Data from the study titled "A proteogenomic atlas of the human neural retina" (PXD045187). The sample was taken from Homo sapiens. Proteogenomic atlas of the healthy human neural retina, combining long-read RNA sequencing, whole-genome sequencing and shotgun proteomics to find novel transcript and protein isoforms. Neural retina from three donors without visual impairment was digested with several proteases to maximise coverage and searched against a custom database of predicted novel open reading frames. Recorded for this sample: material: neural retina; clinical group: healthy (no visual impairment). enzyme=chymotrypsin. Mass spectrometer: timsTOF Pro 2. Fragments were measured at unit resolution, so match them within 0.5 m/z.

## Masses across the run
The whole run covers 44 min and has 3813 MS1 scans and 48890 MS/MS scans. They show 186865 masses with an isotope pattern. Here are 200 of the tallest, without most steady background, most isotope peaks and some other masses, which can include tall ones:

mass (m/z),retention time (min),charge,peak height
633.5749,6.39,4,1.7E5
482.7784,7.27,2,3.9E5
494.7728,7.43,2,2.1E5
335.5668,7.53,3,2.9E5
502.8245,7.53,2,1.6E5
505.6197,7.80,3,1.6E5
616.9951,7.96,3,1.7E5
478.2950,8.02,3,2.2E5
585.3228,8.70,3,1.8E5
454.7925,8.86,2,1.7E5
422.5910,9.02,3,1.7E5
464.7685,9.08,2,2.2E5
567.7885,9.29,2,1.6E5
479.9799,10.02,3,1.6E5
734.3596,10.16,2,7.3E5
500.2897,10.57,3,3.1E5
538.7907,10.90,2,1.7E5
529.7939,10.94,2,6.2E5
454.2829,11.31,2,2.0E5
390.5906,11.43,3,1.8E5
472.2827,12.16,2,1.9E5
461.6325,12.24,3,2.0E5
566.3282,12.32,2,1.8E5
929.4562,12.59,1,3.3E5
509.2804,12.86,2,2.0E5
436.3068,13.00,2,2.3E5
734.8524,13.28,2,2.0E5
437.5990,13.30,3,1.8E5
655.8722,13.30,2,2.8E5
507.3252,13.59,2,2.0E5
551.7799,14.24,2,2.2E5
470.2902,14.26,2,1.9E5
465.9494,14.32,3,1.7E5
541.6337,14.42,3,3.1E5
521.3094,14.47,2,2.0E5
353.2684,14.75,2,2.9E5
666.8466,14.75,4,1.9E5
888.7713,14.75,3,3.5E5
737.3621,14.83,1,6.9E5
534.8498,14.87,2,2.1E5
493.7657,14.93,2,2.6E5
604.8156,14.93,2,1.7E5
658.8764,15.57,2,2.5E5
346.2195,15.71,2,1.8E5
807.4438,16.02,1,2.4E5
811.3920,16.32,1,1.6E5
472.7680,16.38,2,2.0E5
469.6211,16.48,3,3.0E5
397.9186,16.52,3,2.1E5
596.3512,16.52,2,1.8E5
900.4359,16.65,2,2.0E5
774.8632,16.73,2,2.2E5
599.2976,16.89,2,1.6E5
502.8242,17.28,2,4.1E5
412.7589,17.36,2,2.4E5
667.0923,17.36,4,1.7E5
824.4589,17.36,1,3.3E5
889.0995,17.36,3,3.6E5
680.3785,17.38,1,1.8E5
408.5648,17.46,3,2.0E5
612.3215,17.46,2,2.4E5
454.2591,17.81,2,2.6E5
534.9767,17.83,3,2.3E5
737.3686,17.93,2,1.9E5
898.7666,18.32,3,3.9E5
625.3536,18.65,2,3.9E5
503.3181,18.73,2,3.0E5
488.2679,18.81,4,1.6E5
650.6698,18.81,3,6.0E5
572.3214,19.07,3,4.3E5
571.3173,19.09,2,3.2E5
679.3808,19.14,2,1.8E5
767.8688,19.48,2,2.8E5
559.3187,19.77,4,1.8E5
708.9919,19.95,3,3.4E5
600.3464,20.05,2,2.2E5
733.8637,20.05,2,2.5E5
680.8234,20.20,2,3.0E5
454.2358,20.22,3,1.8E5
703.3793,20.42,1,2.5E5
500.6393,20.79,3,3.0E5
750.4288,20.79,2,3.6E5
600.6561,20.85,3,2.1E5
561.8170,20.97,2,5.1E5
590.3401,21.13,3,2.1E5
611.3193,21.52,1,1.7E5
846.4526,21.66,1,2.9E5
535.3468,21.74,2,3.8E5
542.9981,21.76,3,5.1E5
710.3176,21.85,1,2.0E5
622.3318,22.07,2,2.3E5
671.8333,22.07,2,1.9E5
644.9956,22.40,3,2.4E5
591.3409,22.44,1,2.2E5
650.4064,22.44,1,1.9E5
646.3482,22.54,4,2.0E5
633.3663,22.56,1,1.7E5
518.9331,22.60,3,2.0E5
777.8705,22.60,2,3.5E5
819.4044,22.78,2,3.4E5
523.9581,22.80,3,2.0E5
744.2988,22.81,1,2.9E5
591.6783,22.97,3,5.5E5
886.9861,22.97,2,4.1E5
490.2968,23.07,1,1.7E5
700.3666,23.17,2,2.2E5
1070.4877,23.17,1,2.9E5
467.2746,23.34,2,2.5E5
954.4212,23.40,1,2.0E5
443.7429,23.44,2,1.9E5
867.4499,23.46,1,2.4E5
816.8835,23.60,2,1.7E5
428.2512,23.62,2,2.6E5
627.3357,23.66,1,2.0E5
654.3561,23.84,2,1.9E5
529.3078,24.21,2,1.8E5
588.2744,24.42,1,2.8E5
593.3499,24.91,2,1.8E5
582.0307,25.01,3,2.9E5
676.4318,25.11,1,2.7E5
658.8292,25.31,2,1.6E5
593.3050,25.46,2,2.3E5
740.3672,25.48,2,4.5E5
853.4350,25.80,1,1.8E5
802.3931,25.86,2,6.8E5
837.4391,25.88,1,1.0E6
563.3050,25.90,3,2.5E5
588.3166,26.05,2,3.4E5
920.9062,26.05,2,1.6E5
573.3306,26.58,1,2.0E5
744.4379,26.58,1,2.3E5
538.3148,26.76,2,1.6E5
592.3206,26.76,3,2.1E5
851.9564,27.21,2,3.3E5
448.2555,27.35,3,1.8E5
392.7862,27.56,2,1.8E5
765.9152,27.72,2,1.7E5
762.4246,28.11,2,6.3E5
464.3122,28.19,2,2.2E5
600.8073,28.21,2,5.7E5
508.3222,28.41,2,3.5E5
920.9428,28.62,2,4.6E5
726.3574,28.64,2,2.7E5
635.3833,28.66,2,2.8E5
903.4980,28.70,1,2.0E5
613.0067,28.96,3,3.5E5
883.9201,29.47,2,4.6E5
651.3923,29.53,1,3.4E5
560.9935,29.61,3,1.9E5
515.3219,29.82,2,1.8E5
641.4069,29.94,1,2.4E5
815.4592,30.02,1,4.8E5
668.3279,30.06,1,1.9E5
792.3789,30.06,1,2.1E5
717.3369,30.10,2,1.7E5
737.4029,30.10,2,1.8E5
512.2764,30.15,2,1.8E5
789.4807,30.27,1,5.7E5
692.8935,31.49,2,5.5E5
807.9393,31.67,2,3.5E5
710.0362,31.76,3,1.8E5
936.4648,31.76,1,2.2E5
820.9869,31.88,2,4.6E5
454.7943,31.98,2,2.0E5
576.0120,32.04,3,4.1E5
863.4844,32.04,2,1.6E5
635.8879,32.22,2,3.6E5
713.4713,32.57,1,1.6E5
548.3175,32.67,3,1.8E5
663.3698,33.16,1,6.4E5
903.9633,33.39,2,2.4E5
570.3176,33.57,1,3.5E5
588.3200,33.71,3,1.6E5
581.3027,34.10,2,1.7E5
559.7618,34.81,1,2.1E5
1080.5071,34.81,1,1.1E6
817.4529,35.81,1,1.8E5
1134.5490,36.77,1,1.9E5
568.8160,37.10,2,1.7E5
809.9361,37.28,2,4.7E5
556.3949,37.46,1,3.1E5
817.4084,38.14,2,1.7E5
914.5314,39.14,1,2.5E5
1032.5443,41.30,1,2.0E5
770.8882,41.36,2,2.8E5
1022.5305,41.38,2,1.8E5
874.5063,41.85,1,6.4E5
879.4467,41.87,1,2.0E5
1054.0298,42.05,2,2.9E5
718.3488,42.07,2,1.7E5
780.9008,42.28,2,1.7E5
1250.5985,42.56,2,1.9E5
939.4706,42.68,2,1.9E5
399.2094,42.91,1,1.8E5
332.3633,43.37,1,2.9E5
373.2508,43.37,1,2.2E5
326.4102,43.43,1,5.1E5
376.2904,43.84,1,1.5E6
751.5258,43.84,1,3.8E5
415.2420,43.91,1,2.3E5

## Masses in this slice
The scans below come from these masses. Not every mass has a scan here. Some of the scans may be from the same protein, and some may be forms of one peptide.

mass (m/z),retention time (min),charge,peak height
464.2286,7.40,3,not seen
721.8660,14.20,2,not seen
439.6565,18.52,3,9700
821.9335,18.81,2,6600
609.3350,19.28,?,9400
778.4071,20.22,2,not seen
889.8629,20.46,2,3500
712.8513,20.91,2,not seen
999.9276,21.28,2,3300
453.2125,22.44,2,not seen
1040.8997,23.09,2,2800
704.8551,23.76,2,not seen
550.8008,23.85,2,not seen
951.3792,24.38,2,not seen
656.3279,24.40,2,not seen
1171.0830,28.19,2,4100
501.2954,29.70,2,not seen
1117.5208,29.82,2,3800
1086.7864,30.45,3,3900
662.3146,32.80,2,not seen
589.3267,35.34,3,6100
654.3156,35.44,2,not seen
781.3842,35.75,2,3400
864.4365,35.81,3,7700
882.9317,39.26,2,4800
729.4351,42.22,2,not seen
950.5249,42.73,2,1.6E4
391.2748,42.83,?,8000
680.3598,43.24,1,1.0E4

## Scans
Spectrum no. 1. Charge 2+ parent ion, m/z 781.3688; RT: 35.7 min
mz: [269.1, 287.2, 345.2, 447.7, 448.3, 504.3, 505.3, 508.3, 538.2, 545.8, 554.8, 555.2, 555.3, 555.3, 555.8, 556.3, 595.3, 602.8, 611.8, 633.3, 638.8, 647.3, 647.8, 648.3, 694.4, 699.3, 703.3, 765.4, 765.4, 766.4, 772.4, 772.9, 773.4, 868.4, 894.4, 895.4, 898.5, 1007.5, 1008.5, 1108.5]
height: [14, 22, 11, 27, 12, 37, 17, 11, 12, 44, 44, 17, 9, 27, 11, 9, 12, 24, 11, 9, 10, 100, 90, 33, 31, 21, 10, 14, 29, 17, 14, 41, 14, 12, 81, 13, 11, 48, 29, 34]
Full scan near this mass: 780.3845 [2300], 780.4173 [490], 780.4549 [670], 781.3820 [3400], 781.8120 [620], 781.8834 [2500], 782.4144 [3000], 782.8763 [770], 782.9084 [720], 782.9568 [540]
Peptide: HEQLSVAEITNACF (99%)
From: Tubulin alpha-1A chain (TUBA1A, Q71U36) (or a close relative)
Interpreted peaks: 269.1 -> y2, 447.7 -> b8²⁺, 504.3 -> b9²⁺, 508.3 -> b4, 538.2 -> y5-NH3, 554.8 -> b10²⁺, 555.3 -> y5, 595.3 -> b5, 611.8 -> b11²⁺, 647.3 -> b12²⁺, 694.4 -> b6, 765.4 -> b7, 766.4 -> b7 iso1, 772.4 -> precursor-H2O²⁺, 868.4 -> y8, 894.4 -> b8, 895.4 -> b8 iso1, 1007.5 -> b9, 1008.5 -> b9 iso1, 1108.5 -> b10

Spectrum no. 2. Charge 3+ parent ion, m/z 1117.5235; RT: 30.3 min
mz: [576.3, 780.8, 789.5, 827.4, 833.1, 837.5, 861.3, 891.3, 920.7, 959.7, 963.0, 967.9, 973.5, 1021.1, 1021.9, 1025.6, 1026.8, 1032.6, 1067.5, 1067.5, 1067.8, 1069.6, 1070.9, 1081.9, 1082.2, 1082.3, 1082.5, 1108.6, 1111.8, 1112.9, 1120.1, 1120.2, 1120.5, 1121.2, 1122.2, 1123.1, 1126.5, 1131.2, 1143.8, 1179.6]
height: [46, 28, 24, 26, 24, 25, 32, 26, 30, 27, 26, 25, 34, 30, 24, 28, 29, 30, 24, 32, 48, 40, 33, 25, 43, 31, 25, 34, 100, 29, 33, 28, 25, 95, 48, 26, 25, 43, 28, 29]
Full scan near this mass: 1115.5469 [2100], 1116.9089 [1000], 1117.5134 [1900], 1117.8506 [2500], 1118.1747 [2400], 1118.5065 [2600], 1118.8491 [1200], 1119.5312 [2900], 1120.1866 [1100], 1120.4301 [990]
Peptide: no peptide assigned

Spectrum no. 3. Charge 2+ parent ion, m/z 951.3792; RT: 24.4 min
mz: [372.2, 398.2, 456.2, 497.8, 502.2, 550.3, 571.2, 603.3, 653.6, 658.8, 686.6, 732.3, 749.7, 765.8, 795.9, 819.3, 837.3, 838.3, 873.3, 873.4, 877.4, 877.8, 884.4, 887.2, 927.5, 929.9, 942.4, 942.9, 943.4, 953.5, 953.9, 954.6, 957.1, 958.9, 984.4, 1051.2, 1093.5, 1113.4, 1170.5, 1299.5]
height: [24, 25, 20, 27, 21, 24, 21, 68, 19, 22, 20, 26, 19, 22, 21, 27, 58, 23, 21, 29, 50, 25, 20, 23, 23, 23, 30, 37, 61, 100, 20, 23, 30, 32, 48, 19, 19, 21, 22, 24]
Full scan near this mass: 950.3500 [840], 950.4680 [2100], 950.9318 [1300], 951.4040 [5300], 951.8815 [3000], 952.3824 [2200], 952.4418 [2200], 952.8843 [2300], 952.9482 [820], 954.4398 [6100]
Peptide: VGEGMEEGEFSEAREDM (99%)
From: Tubulin alpha-1A chain (TUBA1A, Q71U36) (or a close relative)
Interpreted peaks: 456.2 -> b5-H2O, 550.3 -> y4, 603.3 -> b6, 732.3 -> b7, 819.3 -> y7-H2O or b15²⁺, 837.3 -> y7, 838.3 -> y7 iso1, 873.4 -> y15²⁺, 942.4 -> precursor-H2O²⁺, 984.4 -> y8, 1113.4 -> y9, 1170.5 -> y10, 1299.5 -> y11

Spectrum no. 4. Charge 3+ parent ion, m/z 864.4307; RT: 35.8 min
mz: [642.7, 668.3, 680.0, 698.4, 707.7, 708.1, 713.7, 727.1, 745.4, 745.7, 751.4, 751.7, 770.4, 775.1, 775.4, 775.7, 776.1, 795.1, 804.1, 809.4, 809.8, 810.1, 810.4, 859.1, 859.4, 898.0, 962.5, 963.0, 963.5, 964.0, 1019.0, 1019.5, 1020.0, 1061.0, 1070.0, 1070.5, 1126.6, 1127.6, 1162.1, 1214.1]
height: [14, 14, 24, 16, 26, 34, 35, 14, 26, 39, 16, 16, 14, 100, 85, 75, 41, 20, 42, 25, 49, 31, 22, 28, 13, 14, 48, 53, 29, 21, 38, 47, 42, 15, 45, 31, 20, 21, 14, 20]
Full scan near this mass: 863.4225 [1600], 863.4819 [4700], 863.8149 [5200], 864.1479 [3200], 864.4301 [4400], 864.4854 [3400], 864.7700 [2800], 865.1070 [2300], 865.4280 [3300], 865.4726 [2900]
Peptide: no peptide assigned

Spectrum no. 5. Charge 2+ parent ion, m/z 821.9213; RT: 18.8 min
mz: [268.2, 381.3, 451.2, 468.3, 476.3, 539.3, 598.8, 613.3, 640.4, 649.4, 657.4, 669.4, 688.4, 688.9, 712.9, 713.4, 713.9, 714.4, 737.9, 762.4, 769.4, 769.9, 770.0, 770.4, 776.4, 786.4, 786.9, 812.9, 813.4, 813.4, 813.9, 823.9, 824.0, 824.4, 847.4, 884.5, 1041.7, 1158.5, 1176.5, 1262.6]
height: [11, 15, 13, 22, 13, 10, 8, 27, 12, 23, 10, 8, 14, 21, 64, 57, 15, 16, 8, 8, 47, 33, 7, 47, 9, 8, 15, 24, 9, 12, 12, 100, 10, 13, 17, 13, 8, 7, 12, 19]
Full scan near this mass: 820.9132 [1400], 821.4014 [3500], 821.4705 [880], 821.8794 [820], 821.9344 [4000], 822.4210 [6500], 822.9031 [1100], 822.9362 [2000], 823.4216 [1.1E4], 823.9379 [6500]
Peptide: APVISAEKAYHEQLS (99%)
From: Tubulin alpha-1A chain (TUBA1A, Q71U36) (or a close relative)
Interpreted peaks: 268.2 -> b3, 381.3 -> b4, 451.2 -> b5-NH3, 468.3 -> b5, 476.3 -> y4, 539.3 -> b6, 613.3 -> y5, 688.4 -> y12²⁺, 712.9 -> b13²⁺, 737.9 -> y13²⁺, 769.4 -> b14²⁺, 776.4 -> y6, 786.4 -> y14²⁺, 812.9 -> precursor-H2O²⁺, 847.4 -> y7, 1158.5 -> y10-NH3, 1262.6 -> y11

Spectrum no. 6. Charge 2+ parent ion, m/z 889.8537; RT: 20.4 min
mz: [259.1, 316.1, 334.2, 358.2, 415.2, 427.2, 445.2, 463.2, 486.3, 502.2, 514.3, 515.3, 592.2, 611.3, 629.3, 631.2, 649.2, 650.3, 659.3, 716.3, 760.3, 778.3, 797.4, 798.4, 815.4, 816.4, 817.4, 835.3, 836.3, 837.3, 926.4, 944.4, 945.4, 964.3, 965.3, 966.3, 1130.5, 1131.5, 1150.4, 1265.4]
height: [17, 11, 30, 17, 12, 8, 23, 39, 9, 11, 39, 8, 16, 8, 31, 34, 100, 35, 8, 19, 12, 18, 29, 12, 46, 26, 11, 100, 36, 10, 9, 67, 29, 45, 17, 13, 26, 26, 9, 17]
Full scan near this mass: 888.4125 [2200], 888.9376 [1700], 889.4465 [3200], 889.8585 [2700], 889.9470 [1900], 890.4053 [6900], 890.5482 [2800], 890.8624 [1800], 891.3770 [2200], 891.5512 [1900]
Peptide: EEVGVDSVEGEGEEEGE (99%)
From: Tubulin alpha-1A chain (TUBA1A, Q71U36) (or a close relative)
Interpreted peaks: 259.1 -> b2, 316.1 -> y3-H2O, 334.2 -> y3, 358.2 -> b3, 415.2 -> b4, 445.2 -> y4-H2O, 463.2 -> y4, 486.3 -> a5, 514.3 -> b5, 515.3 -> b5 iso1, 592.2 -> y5, 611.3 -> b6-H2O, 629.3 -> b6, 631.2 -> y6-H2O, 649.2 -> y6, 650.3 -> y6 iso1, 716.3 -> b7, 760.3 -> y7-H2O, 778.3 -> y7, 797.4 -> b8-H2O, 798.4 -> b8-H2O iso1, 815.4 -> b8, 816.4 -> b8 iso1, 835.3 -> y8, 836.3 -> y8 iso1, 926.4 -> b9-H2O, 944.4 -> b9, 945.4 -> b9 iso1, 964.3 -> y9, 965.3 -> y9 iso1, 1130.5 -> b11, 1150.4 -> y11, 1265.4 -> y12

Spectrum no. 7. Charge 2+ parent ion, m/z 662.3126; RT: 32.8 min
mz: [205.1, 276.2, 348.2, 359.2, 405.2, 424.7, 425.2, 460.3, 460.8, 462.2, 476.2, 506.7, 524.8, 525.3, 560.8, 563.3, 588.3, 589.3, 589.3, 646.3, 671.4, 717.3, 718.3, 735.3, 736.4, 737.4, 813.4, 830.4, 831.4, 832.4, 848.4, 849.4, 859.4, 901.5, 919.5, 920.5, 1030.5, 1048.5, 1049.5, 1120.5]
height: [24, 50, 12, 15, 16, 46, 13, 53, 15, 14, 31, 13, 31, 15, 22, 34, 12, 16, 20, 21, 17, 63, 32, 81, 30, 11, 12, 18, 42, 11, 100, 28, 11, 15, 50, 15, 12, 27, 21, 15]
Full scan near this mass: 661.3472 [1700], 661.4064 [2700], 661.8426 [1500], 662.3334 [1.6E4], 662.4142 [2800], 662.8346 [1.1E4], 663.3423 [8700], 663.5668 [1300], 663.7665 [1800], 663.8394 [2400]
Peptide: M(+15.99)LSNTTAIAEAW (99%)
From: Tubulin alpha-1A chain (TUBA1A, Q71U36) (or a close relative)
Interpreted peaks: 205.1 -> y1, 276.2 -> y2, 348.2 -> b3, 405.2 -> y3, 462.2 -> b4, 476.2 -> y4, 563.3 -> b5, 589.3 -> y5, 646.3 -> b6-H2O, 717.3 -> b7-H2O, 718.3 -> b7-H2O iso1, 735.3 -> b7, 736.4 -> b7 iso1, 830.4 -> b8-H2O, 831.4 -> b8-NH3, 832.4 -> b8-NH3 iso1, 848.4 -> b8, 849.4 -> b8 iso1, 901.5 -> b9-H2O, 919.5 -> b9, 920.5 -> b9 iso1, 1030.5 -> b10-H2O, 1048.5 -> b10, 1049.5 -> b10 iso1

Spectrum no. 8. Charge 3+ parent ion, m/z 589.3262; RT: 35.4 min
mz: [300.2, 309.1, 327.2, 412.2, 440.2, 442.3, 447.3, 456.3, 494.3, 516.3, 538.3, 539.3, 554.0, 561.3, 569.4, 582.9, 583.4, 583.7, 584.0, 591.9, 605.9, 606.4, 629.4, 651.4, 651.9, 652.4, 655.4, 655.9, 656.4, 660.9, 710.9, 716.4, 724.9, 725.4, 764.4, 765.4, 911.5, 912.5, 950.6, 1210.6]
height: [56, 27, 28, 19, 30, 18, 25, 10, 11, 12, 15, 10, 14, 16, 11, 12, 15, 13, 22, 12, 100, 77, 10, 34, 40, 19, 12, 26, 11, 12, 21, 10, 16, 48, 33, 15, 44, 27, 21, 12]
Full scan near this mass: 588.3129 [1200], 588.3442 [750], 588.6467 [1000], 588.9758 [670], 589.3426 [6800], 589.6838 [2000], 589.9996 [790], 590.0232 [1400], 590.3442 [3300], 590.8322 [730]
Peptide: QTNLVPYPRIHFPLA (90%)
From: Tubulin alpha-1A chain (TUBA1A, Q71U36) (or a close relative)
Interpreted peaks: 300.2 -> y3, 327.2 -> b3-NH3 or b6²⁺, 440.2 -> b4-NH3, 447.3 -> y4, 538.3 -> b5-H2O, 582.9 -> b10-H2O²⁺, 591.9 -> b10²⁺, 605.9 -> y10²⁺, 651.4 -> b11-H2O²⁺, 655.4 -> y11²⁺, 724.9 -> b12-H2O²⁺, 950.6 -> y8, 1210.6 -> y10

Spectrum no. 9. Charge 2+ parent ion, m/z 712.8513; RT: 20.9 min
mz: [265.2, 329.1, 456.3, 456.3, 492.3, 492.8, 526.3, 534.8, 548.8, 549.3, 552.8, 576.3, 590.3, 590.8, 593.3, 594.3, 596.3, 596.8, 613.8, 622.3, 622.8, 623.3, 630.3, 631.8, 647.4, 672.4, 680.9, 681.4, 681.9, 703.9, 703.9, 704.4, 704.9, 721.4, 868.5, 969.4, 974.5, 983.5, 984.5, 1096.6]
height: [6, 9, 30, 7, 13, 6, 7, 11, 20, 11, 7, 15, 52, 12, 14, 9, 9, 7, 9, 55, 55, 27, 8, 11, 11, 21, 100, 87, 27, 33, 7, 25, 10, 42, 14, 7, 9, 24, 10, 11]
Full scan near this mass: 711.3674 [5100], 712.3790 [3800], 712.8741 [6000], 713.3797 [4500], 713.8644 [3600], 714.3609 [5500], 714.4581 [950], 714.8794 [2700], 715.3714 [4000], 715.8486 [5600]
Peptide: ARLDHKFDLM(+15.99)Y (99%)
From: Tubulin alpha-1A chain (TUBA1A, Q71U36) (or a close relative)
Interpreted peaks: 329.1 -> y2, 456.3 -> b4, 492.3 -> b8²⁺, 548.8 -> b9²⁺, 576.3 -> b5-NH3, 590.3 -> y9-H2O²⁺, 593.3 -> b5, 622.3 -> b10²⁺, 703.9 -> precursor-H2O²⁺, 721.4 -> b6, 868.5 -> b7, 969.4 -> y7, 983.5 -> b8, 984.5 -> b8 iso1, 1096.6 -> b9

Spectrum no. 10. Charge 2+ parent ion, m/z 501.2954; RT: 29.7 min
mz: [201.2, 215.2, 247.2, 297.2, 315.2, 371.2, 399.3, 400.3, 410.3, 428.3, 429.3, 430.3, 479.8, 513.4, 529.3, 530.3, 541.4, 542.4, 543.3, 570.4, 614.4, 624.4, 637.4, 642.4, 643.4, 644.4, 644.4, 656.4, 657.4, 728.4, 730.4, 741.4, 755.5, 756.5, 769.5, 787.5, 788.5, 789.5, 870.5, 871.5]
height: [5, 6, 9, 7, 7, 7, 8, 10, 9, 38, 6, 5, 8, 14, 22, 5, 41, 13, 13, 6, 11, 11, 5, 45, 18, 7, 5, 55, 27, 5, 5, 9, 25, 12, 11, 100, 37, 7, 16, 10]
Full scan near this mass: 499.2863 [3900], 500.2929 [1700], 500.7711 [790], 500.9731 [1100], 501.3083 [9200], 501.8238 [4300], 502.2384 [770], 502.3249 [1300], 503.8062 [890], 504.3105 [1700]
Peptide: TIGKEIIDL (99%)
From: Tubulin alpha-1A chain (TUBA1A, Q71U36) (or a close relative)
Interpreted peaks: 215.2 -> b2, 247.2 -> y2, 400.3 -> b4, 529.3 -> b5, 530.3 -> b5 iso1, 614.4 -> a6, 624.4 -> b6-H2O, 642.4 -> b6, 643.4 -> b6 iso1, 730.4 -> y6, 755.5 -> b7, 756.5 -> b7 iso1, 769.5 -> y7-H2O, 787.5 -> y7, 788.5 -> y7 iso1, 870.5 -> b8, 871.5 -> b8 iso1

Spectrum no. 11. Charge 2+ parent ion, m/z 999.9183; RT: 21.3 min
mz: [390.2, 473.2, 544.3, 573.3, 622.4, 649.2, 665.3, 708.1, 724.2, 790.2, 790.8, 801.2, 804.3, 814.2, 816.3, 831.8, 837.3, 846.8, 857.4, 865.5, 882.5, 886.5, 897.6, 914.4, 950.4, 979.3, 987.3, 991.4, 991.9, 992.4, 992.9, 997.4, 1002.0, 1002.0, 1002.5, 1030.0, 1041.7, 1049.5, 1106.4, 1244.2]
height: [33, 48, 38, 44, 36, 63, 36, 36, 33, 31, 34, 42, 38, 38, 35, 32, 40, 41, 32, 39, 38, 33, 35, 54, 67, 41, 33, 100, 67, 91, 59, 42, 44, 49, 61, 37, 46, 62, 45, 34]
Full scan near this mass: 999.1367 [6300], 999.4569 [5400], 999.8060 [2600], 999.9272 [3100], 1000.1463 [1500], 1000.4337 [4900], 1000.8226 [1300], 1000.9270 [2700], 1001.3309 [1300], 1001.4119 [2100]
Peptide: EKDYEEVGVDSVEGEGEE (40%)
From: Tubulin alpha-1A chain (TUBA1A, Q71U36) (or a close relative), if the peptide is right
Interpreted peaks: 649.2 -> y6, 665.3 -> b5, 950.4 -> y9 or b8, 1049.5 -> y10, 1106.4 -> y11

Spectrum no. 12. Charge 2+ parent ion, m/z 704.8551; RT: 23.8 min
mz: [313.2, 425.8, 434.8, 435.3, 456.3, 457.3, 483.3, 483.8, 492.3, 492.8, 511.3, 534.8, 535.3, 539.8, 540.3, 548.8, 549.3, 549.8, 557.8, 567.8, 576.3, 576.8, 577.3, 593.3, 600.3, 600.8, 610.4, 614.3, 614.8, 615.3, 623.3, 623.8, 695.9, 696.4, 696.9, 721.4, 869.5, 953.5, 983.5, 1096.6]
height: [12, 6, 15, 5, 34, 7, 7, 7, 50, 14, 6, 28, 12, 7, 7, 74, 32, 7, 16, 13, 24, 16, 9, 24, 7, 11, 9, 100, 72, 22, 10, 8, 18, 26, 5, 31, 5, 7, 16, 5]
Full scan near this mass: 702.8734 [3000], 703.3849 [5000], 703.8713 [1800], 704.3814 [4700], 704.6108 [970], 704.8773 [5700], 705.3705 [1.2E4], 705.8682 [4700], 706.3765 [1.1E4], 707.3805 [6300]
Relative to scan 9, this peptide measures about 15.99 Da lighter. The peaks in common include that scan's b4, b5, b6, b8, b8²⁺, b9 and b9²⁺. Shifted by that mass, divided by the ion's charge: scan 9's b10²⁺ to 614.3, y2 to 313.2, y7 to 953.5.
Peptide: ARLDHKFDLMY (99%)
From: Tubulin alpha-1A chain (TUBA1A, Q71U36) (or a close relative)
Interpreted peaks: 313.2 -> y2, 434.8 -> b7²⁺, 456.3 -> b4, 457.3 -> b4 iso1, 492.3 -> b8²⁺, 534.8 -> y8²⁺, 548.8 -> b9²⁺, 576.3 -> b5-NH3, 593.3 -> b5, 614.3 -> b10²⁺, 695.9 -> precursor-H2O²⁺, 721.4 -> b6, 953.5 -> y7, 983.5 -> b8, 1096.6 -> b9

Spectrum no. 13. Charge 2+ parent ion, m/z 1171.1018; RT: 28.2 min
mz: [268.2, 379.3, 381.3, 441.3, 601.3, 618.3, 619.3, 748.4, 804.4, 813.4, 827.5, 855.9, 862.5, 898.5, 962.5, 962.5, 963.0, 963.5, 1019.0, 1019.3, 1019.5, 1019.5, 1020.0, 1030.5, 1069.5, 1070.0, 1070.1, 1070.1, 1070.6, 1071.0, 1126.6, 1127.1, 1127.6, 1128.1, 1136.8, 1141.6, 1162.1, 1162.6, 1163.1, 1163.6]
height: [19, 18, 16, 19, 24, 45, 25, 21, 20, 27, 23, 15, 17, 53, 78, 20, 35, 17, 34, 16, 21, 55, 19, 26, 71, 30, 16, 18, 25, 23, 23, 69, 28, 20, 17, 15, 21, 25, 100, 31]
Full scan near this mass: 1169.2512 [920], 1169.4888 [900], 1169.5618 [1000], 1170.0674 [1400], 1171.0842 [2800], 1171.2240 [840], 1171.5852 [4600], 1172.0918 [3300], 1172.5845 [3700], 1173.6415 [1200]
Peptide: APVISAEKAYHEQLSVAEITNA (90%)
From: Tubulin alpha-1A chain (TUBA1A, Q71U36) (or a close relative)
Interpreted peaks: 268.2 -> b3, 381.3 -> b4, 601.3 -> y6-NH3, 618.3 -> y6, 804.4 -> y8, 862.5 -> b16²⁺, 962.5 -> b18²⁺, 1019.0 -> b19²⁺, 1030.5 -> b10, 1069.5 -> b20²⁺, 1126.6 -> b21²⁺ or y21-H2O²⁺, 1162.1 -> precursor-H2O²⁺, 1163.1 -> precursor-NH3²⁺

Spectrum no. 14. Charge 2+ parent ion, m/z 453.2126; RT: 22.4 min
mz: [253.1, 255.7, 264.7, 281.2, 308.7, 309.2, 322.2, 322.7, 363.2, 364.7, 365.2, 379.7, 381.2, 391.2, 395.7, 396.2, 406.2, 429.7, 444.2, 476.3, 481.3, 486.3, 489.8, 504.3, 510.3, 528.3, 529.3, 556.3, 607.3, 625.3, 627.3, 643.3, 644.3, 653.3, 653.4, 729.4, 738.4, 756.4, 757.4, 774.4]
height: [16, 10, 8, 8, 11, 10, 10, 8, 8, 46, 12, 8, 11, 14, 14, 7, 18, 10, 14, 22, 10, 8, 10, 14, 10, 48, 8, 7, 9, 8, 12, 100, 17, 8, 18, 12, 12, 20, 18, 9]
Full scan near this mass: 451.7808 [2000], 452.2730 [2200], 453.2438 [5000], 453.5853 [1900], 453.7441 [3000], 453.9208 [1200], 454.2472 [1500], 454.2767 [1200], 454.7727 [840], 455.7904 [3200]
Peptide: DHKFDLM (99%)
From: Tubulin alpha-1A chain (TUBA1A, Q71U36) (or a close relative)
Interpreted peaks: 253.1 -> b2, 363.2 -> b3-H2O, 381.2 -> b3, 395.7 -> y6²⁺, 444.2 -> precursor-H2O²⁺, 510.3 -> b4-H2O, 528.3 -> b4, 529.3 -> b4 iso1, 625.3 -> b5-H2O, 643.3 -> b5, 644.3 -> b5 iso1, 653.4 -> y5, 738.4 -> b6-H2O, 756.4 -> b6

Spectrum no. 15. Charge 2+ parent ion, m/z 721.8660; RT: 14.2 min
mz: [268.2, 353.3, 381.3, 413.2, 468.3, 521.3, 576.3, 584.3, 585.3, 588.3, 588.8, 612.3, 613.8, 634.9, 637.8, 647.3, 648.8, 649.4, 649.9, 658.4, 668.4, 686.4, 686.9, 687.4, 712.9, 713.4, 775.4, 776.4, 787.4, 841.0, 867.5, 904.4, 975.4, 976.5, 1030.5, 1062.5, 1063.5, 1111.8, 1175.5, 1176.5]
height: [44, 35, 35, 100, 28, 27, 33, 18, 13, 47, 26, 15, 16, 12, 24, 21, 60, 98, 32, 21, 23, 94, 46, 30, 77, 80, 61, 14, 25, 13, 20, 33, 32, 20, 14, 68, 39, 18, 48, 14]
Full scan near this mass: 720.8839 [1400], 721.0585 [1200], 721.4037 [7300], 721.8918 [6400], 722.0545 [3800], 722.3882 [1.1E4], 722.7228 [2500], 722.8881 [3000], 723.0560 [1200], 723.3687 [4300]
Relative to scan 5, the neutral mass is about 200.11 Da lighter. Recurring here: scan 5's b3, b4 and b5. Shifted by that mass, divided by the ion's charge: that scan's y5 to 413.2 (y3 here), y6 to 576.3 (y4 here), y7 to 647.3 (y5 here), y11 to 1062.5 (y9 here), y12²⁺ to 588.3 (y10²⁺ here).
Peptide: APVISAEKAYHEQ (99%)
From: Tubulin alpha-1A chain (TUBA1A, Q71U36) (or a close relative)
Interpreted peaks: 268.2 -> b3, 353.3 -> a4, 381.3 -> b4, 413.2 -> y3, 468.3 -> b5, 521.3 -> b6-H2O, 576.3 -> y4, 584.3 -> b11²⁺, 588.3 -> y10²⁺, 637.8 -> y11²⁺, 647.3 -> y5, 648.8 -> b12²⁺, 668.4 -> b7, 686.4 -> y12²⁺, 712.9 -> precursor-H2O²⁺, 775.4 -> y6, 776.4 -> y6 iso1, 867.5 -> b9, 904.4 -> y7, 975.4 -> y8, 976.5 -> y8 iso1, 1030.5 -> b10, 1062.5 -> y9, 1063.5 -> y9 iso1, 1175.5 -> y10, 1176.5 -> y10 iso1

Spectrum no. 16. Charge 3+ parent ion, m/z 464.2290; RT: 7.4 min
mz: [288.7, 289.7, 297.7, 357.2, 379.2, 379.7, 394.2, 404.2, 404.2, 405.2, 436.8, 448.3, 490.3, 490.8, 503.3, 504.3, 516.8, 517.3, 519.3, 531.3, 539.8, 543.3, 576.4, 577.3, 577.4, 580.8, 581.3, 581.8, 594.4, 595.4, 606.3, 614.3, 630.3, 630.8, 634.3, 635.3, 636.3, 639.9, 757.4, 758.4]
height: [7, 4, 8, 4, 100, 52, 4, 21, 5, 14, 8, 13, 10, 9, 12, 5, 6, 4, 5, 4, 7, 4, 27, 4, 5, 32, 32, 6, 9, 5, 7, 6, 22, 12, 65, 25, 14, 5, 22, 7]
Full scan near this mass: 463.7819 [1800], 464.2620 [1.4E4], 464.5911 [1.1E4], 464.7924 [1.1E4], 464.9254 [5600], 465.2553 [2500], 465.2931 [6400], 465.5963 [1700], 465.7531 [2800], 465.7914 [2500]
Peptide: MVKC(+57.02)DPRHGKY (99%)
From: Tubulin alpha-1A chain (TUBA1A, Q71U36) (or a close relative)
Interpreted peaks: 379.2 -> y6²⁺, 404.2 -> b10³⁺, 436.8 -> y7²⁺, 516.8 -> y8²⁺, 519.3 -> b4, 580.8 -> y9²⁺, 630.3 -> y10²⁺, 634.3 -> b5, 635.3 -> b5 iso1, 757.4 -> y6, 758.4 -> y6 iso1

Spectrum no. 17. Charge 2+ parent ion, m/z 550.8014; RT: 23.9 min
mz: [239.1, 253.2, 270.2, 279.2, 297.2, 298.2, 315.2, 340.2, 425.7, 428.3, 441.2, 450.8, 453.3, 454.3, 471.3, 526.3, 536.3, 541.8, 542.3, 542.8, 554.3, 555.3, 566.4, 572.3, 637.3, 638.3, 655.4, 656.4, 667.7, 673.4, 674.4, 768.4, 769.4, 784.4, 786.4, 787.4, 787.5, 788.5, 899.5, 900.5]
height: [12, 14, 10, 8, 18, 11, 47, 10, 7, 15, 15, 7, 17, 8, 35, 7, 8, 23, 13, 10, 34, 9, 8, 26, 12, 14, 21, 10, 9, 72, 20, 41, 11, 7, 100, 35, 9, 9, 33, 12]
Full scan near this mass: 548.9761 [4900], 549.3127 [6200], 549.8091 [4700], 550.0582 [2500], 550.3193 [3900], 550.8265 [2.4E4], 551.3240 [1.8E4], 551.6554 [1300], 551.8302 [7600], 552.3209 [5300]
Peptide: NSILTTHTTL (98%)
From: Tubulin alpha-1A chain (TUBA1A, Q71U36) (or a close relative)
Interpreted peaks: 297.2 -> b3-H2O, 315.2 -> b3, 425.7 -> b8-H2O²⁺, 428.3 -> b4, 453.3 -> y4-H2O, 471.3 -> y4, 541.8 -> precursor-H2O²⁺, 572.3 -> y5, 655.4 -> y6-H2O, 656.4 -> y6-H2O iso1, 673.4 -> y6, 674.4 -> y6 iso1, 786.4 -> y7, 787.4 -> y7 iso1, 899.5 -> y8, 900.5 -> y8 iso1

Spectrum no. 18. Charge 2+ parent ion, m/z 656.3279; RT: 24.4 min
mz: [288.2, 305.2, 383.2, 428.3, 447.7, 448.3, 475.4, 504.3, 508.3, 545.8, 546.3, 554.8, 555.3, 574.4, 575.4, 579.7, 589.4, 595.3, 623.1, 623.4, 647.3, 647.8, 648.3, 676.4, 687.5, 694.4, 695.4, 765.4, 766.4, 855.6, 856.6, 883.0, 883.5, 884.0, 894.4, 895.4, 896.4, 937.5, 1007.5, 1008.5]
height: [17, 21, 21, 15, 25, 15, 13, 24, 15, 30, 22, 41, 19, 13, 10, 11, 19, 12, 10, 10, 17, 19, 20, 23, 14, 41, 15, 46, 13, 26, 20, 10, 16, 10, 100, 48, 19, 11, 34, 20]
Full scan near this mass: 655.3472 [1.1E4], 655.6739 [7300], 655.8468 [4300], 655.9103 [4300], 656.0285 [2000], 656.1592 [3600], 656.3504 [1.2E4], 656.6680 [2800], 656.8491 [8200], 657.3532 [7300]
Relative to scan 1, this peptide measures about 250.08 Da lighter. The peaks in common include scan 1's b5, b6, b7, b8, b8²⁺, b9, b9²⁺ and b10²⁺. Moved by the same mass: that scan's y5 to 305.2 (y3 here).
Peptide: HEQLSVAEITNA (99%)
From: Tubulin alpha-1A chain (TUBA1A, Q71U36) (or a close relative)
Interpreted peaks: 288.2 -> y3-NH3, 305.2 -> y3, 383.2 -> b7²⁺, 447.7 -> b8²⁺, 504.3 -> b9²⁺, 508.3 -> b4, 554.8 -> b10²⁺, 595.3 -> b5, 647.3 -> precursor-H2O²⁺, 676.4 -> b6-H2O, 694.4 -> b6, 695.4 -> b6 iso1, 765.4 -> b7, 766.4 -> b7 iso1, 894.4 -> b8, 895.4 -> b8 iso1, 1007.5 -> b9, 1008.5 -> b9 iso1

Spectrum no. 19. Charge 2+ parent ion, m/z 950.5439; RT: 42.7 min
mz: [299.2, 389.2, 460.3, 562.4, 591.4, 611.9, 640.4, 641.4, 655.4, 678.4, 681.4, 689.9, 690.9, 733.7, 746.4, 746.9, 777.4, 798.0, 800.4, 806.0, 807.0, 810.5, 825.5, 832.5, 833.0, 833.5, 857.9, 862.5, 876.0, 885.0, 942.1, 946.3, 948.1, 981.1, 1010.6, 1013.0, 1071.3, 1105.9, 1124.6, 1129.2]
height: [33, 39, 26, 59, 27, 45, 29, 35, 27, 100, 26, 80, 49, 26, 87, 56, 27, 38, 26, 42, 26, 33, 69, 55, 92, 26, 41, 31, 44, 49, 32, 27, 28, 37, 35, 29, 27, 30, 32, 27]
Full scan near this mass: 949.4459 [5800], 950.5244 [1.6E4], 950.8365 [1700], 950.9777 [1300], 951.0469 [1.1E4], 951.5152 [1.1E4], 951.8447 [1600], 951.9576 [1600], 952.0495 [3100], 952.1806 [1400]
Peptide: TNLNRLIGQIVSSITASL (90%)
From: Tubulin alpha-1A chain (TUBA1A, Q71U36) (or a close relative)
Interpreted peaks: 562.4 -> b10²⁺, 591.4 -> y6, 611.9 -> b11²⁺, 655.4 -> b12²⁺, 678.4 -> y7, 777.4 -> y8, 806.0 -> b15²⁺, 825.5 -> b7, 1010.6 -> b9

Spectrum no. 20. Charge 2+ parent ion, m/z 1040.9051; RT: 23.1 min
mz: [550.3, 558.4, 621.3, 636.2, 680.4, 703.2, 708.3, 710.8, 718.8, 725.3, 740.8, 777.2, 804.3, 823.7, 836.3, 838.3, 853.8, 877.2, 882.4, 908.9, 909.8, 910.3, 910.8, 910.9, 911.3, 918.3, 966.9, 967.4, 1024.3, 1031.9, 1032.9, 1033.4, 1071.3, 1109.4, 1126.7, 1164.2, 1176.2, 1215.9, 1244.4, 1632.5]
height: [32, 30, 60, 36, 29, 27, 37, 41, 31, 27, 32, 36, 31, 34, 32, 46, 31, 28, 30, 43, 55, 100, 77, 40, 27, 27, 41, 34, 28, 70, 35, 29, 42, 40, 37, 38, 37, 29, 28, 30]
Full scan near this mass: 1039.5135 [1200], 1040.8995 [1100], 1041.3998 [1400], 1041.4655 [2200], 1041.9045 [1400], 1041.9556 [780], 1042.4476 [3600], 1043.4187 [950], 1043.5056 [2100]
Peptide: YVGEGM(+15.99)EEGEFSEAREDM (90%)
From: Tubulin alpha-1A chain (TUBA1A, Q71U36) (or a close relative)
Interpreted peaks: 550.3 -> y4, 621.3 -> y5, 909.8 -> y16²⁺, 1031.9 -> precursor-H2O²⁺, 1244.4 -> b11, 1632.5 -> y14

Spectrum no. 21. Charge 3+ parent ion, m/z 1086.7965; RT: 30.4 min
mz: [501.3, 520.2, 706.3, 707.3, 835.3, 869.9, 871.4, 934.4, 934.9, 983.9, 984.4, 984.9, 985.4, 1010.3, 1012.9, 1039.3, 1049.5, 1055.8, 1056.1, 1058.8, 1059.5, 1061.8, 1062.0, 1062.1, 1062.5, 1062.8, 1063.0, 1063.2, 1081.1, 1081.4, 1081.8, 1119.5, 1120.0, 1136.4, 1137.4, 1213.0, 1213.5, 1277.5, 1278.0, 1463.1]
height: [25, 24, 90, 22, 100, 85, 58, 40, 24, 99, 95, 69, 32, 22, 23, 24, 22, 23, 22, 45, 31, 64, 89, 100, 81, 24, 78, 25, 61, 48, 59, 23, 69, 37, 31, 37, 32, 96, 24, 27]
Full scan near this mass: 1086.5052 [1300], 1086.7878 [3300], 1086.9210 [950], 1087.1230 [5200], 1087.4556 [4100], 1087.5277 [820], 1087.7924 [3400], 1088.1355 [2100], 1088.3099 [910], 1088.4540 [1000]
Peptide: SEAREDMAALEKDYEEVGVDSVEGEGEEEG (90%)
From: Tubulin alpha-1A chain (TUBA1A, Q71U36) (or a close relative)
Interpreted peaks: 520.2 -> y5, 706.3 -> y7, 707.3 -> y7 iso1, 835.3 -> y8, 869.9 -> b15²⁺, 934.4 -> y9, 983.9 -> b17²⁺, 1012.9 -> b18²⁺ or b28-H2O³⁺, 1062.5 -> b19²⁺, 1081.1 -> precursor-H2O³⁺, 1120.0 -> b20²⁺, 1136.4 -> y11, 1137.4 -> y11 iso1, 1213.0 -> b22²⁺, 1277.5 -> b23²⁺, 1463.1 -> b27²⁺

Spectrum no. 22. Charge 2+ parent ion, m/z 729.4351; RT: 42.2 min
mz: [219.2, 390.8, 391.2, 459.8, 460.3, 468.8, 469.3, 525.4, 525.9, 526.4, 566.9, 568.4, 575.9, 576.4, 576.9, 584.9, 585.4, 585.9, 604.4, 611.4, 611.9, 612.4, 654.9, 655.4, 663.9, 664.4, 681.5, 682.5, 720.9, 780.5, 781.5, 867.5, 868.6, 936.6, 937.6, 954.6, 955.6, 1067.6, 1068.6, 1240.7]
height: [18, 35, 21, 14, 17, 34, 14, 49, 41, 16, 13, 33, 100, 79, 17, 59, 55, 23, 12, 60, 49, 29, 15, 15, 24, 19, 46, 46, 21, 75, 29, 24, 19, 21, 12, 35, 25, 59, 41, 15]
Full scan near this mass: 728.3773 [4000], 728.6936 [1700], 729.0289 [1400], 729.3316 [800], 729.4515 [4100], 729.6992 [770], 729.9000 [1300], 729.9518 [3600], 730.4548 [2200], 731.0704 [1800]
Relative to scan 19, this peptide measures about 442.22 Da lighter. Moved by the same mass, divided by the ion's charge: that scan's b9 to 568.4 (b5 here), b11²⁺ to 390.8 (b7²⁺ here), b15²⁺ to 584.9 (b11²⁺ here).
Peptide: RLIGQIVSSITASL (99%)
From: Tubulin alpha-1A chain (TUBA1A, Q71U36) (or a close relative)
Interpreted peaks: 219.2 -> y2, 390.8 -> b7²⁺, 391.2 -> y4, 568.4 -> b5, 584.9 -> b11²⁺, 663.9 -> b13²⁺, 664.4 -> b6-NH3, 681.5 -> b6, 780.5 -> b7, 781.5 -> b7 iso1, 867.5 -> b8, 936.6 -> b9-H2O, 954.6 -> b9, 955.6 -> b9 iso1, 1067.6 -> b10, 1068.6 -> b10 iso1

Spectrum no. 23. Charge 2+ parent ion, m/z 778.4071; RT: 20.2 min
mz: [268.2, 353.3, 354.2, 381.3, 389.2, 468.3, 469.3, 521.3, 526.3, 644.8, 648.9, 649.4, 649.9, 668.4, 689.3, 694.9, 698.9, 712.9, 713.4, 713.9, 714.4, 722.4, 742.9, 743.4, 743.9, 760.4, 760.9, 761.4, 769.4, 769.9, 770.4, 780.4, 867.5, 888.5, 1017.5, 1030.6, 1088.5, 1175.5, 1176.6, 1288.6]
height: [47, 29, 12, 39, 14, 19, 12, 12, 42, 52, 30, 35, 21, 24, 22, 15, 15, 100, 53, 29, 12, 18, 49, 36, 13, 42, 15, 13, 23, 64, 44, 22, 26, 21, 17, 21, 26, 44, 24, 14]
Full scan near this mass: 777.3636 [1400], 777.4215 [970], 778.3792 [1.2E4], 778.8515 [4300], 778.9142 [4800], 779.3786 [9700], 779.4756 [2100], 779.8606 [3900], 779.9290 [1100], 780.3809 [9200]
Compared with scan 5, this peptide measures about 87.03 Da lighter. The peaks in common include that scan's b3, b4, b5 and b13²⁺. Shifted by that mass: scan 5's y4 to 389.2 (y3 here), y5 to 526.3 (y4 here), y6 to 689.3 (y5 here), y7 to 760.4 (y6 here), y11 to 1175.5 (y10 here).
Peptide: APVISAEKAYHEQL (99%)
From: Tubulin alpha-1A chain (TUBA1A, Q71U36) (or a close relative)
Interpreted peaks: 268.2 -> b3, 353.3 -> a4, 381.3 -> b4, 389.2 -> y3, 468.3 -> b5, 521.3 -> b6-H2O, 526.3 -> y4, 644.8 -> y11²⁺, 648.9 -> b12²⁺, 668.4 -> b7, 689.3 -> y5, 712.9 -> b13²⁺, 742.9 -> y13²⁺, 760.4 -> y6, 769.4 -> precursor-H2O²⁺, 867.5 -> b9, 888.5 -> y7, 1017.5 -> y8, 1030.6 -> b10, 1088.5 -> y9, 1175.5 -> y10, 1176.6 -> y10 iso1, 1288.6 -> y11

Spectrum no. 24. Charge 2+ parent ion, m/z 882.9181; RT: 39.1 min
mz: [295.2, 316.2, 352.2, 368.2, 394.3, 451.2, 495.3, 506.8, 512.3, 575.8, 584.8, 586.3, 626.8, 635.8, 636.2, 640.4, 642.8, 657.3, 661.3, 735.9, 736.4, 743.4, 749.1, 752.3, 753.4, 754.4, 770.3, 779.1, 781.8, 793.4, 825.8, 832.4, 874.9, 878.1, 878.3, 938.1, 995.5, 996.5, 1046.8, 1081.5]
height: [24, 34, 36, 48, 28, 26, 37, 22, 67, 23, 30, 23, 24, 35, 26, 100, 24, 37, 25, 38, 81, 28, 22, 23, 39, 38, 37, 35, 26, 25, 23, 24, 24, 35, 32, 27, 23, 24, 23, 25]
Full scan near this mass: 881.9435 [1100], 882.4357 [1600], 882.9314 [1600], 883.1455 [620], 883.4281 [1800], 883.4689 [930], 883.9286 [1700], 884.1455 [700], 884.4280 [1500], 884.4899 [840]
Peptide: VGQAGVQIGNAC(+57.02)WELY (90%)
From: Tubulin alpha-1A chain (TUBA1A, Q71U36) (or a close relative)
Interpreted peaks: 295.2 -> y2, 495.3 -> b6-NH3, 512.3 -> b6, 640.4 -> b7, 752.3 -> y5-H2O, 753.4 -> b8, 770.3 -> y5, 793.4 -> b9-NH3, 995.5 -> b11

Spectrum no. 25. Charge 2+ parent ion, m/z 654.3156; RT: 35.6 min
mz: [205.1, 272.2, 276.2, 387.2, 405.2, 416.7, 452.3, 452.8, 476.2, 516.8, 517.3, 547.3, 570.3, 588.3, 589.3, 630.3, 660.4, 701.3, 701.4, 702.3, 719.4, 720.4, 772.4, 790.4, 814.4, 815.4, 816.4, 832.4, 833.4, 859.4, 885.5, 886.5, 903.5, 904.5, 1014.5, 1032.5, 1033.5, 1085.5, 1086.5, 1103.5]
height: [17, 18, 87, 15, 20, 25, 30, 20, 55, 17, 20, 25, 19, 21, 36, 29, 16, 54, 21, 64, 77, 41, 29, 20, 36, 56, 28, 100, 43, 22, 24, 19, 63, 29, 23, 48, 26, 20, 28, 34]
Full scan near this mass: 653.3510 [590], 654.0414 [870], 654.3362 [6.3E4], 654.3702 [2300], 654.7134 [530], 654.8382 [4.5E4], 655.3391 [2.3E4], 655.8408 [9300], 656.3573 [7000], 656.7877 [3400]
Compared with scan 7, the neutral mass is about 15.99 Da lighter. The peaks in common include scan 7's y1, y2, y3, y4 and y5. Moved by the same mass: scan 7's b5 to 547.3, b7 to 719.4, b8 to 832.4, b9 to 903.5, b10 to 1032.5.
Peptide: MLSNTTAIAEAW (99%)
From: Tubulin alpha-1A chain (TUBA1A, Q71U36) (or a close relative)
Interpreted peaks: 205.1 -> y1, 276.2 -> y2, 387.2 -> y3-H2O, 405.2 -> y3, 476.2 -> y4, 547.3 -> b5, 589.3 -> y5, 630.3 -> b6-H2O, 660.4 -> y6, 701.3 -> b7-H2O, 702.3 -> b7-NH3, 719.4 -> b7, 720.4 -> b7 iso1, 814.4 -> b8-H2O, 815.4 -> b8-NH3, 816.4 -> b8-NH3 iso1, 832.4 -> b8, 833.4 -> b8 iso1, 885.5 -> b9-H2O, 903.5 -> b9, 904.5 -> b9 iso1, 1014.5 -> b10-H2O, 1032.5 -> b10, 1033.5 -> b10 iso1, 1085.5 -> b11-H2O, 1086.5 -> b11-NH3, 1103.5 -> b11

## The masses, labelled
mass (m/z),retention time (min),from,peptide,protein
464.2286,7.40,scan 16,MVKC(+57.02)DPRHGKY,TUBA1A (or a close relative)
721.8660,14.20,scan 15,APVISAEKAYHEQ,TUBA1A (or a close relative)
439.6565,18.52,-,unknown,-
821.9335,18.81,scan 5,APVISAEKAYHEQLS,TUBA1A (or a close relative)
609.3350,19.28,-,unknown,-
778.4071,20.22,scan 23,APVISAEKAYHEQL,TUBA1A (or a close relative)
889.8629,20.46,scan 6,EEVGVDSVEGEGEEEGE,TUBA1A (or a close relative)
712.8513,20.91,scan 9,ARLDHKFDLM(+15.99)Y,TUBA1A (or a close relative)
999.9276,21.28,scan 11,EKDYEEVGVDSVEGEGEE (only a guess),"TUBA1A (or a close relative), if the peptide is right"
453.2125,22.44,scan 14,DHKFDLM,TUBA1A (or a close relative)
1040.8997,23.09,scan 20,YVGEGM(+15.99)EEGEFSEAREDM,TUBA1A (or a close relative)
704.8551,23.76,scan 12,ARLDHKFDLMY,TUBA1A (or a close relative)
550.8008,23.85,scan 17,NSILTTHTTL,TUBA1A (or a close relative)
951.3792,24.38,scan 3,VGEGMEEGEFSEAREDM,TUBA1A (or a close relative)
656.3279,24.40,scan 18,HEQLSVAEITNA,TUBA1A (or a close relative)
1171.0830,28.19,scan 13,APVISAEKAYHEQLSVAEITNA,TUBA1A (or a close relative)
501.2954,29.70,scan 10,TIGKEIIDL,TUBA1A (or a close relative)
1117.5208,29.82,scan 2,unknown,-
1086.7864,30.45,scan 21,SEAREDMAALEKDYEEVGVDSVEGEGEEEG,TUBA1A (or a close relative)
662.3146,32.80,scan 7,M(+15.99)LSNTTAIAEAW,TUBA1A (or a close relative)
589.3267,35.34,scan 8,QTNLVPYPRIHFPLA,TUBA1A (or a close relative)
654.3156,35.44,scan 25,MLSNTTAIAEAW,TUBA1A (or a close relative)
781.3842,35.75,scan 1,HEQLSVAEITNACF,TUBA1A (or a close relative)
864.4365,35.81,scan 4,unknown,-
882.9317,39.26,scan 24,VGQAGVQIGNAC(+57.02)WELY,TUBA1A (or a close relative)
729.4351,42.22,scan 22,RLIGQIVSSITASL,TUBA1A (or a close relative)
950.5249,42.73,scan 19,TNLNRLIGQIVSSITASL,TUBA1A (or a close relative)
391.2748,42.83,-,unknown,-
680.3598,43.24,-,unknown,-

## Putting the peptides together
- Scans 1, 3, 5, 6, 7, 8, 9, 10, 12, 13, 14, 15, 16, 17, 18, 19, 20, 21, 22, 23, 24 and 25: 20 peptides of Tubulin alpha-1A chain (TUBA1A, Q71U36). These scans cover residues 9-24, 109-117, 186-195, 225-242, 256-270, 273-296, 302-312, 377-399 and 408-449 of its 451 residues. Each could also come from a close relative. Scan 11 may belong here too.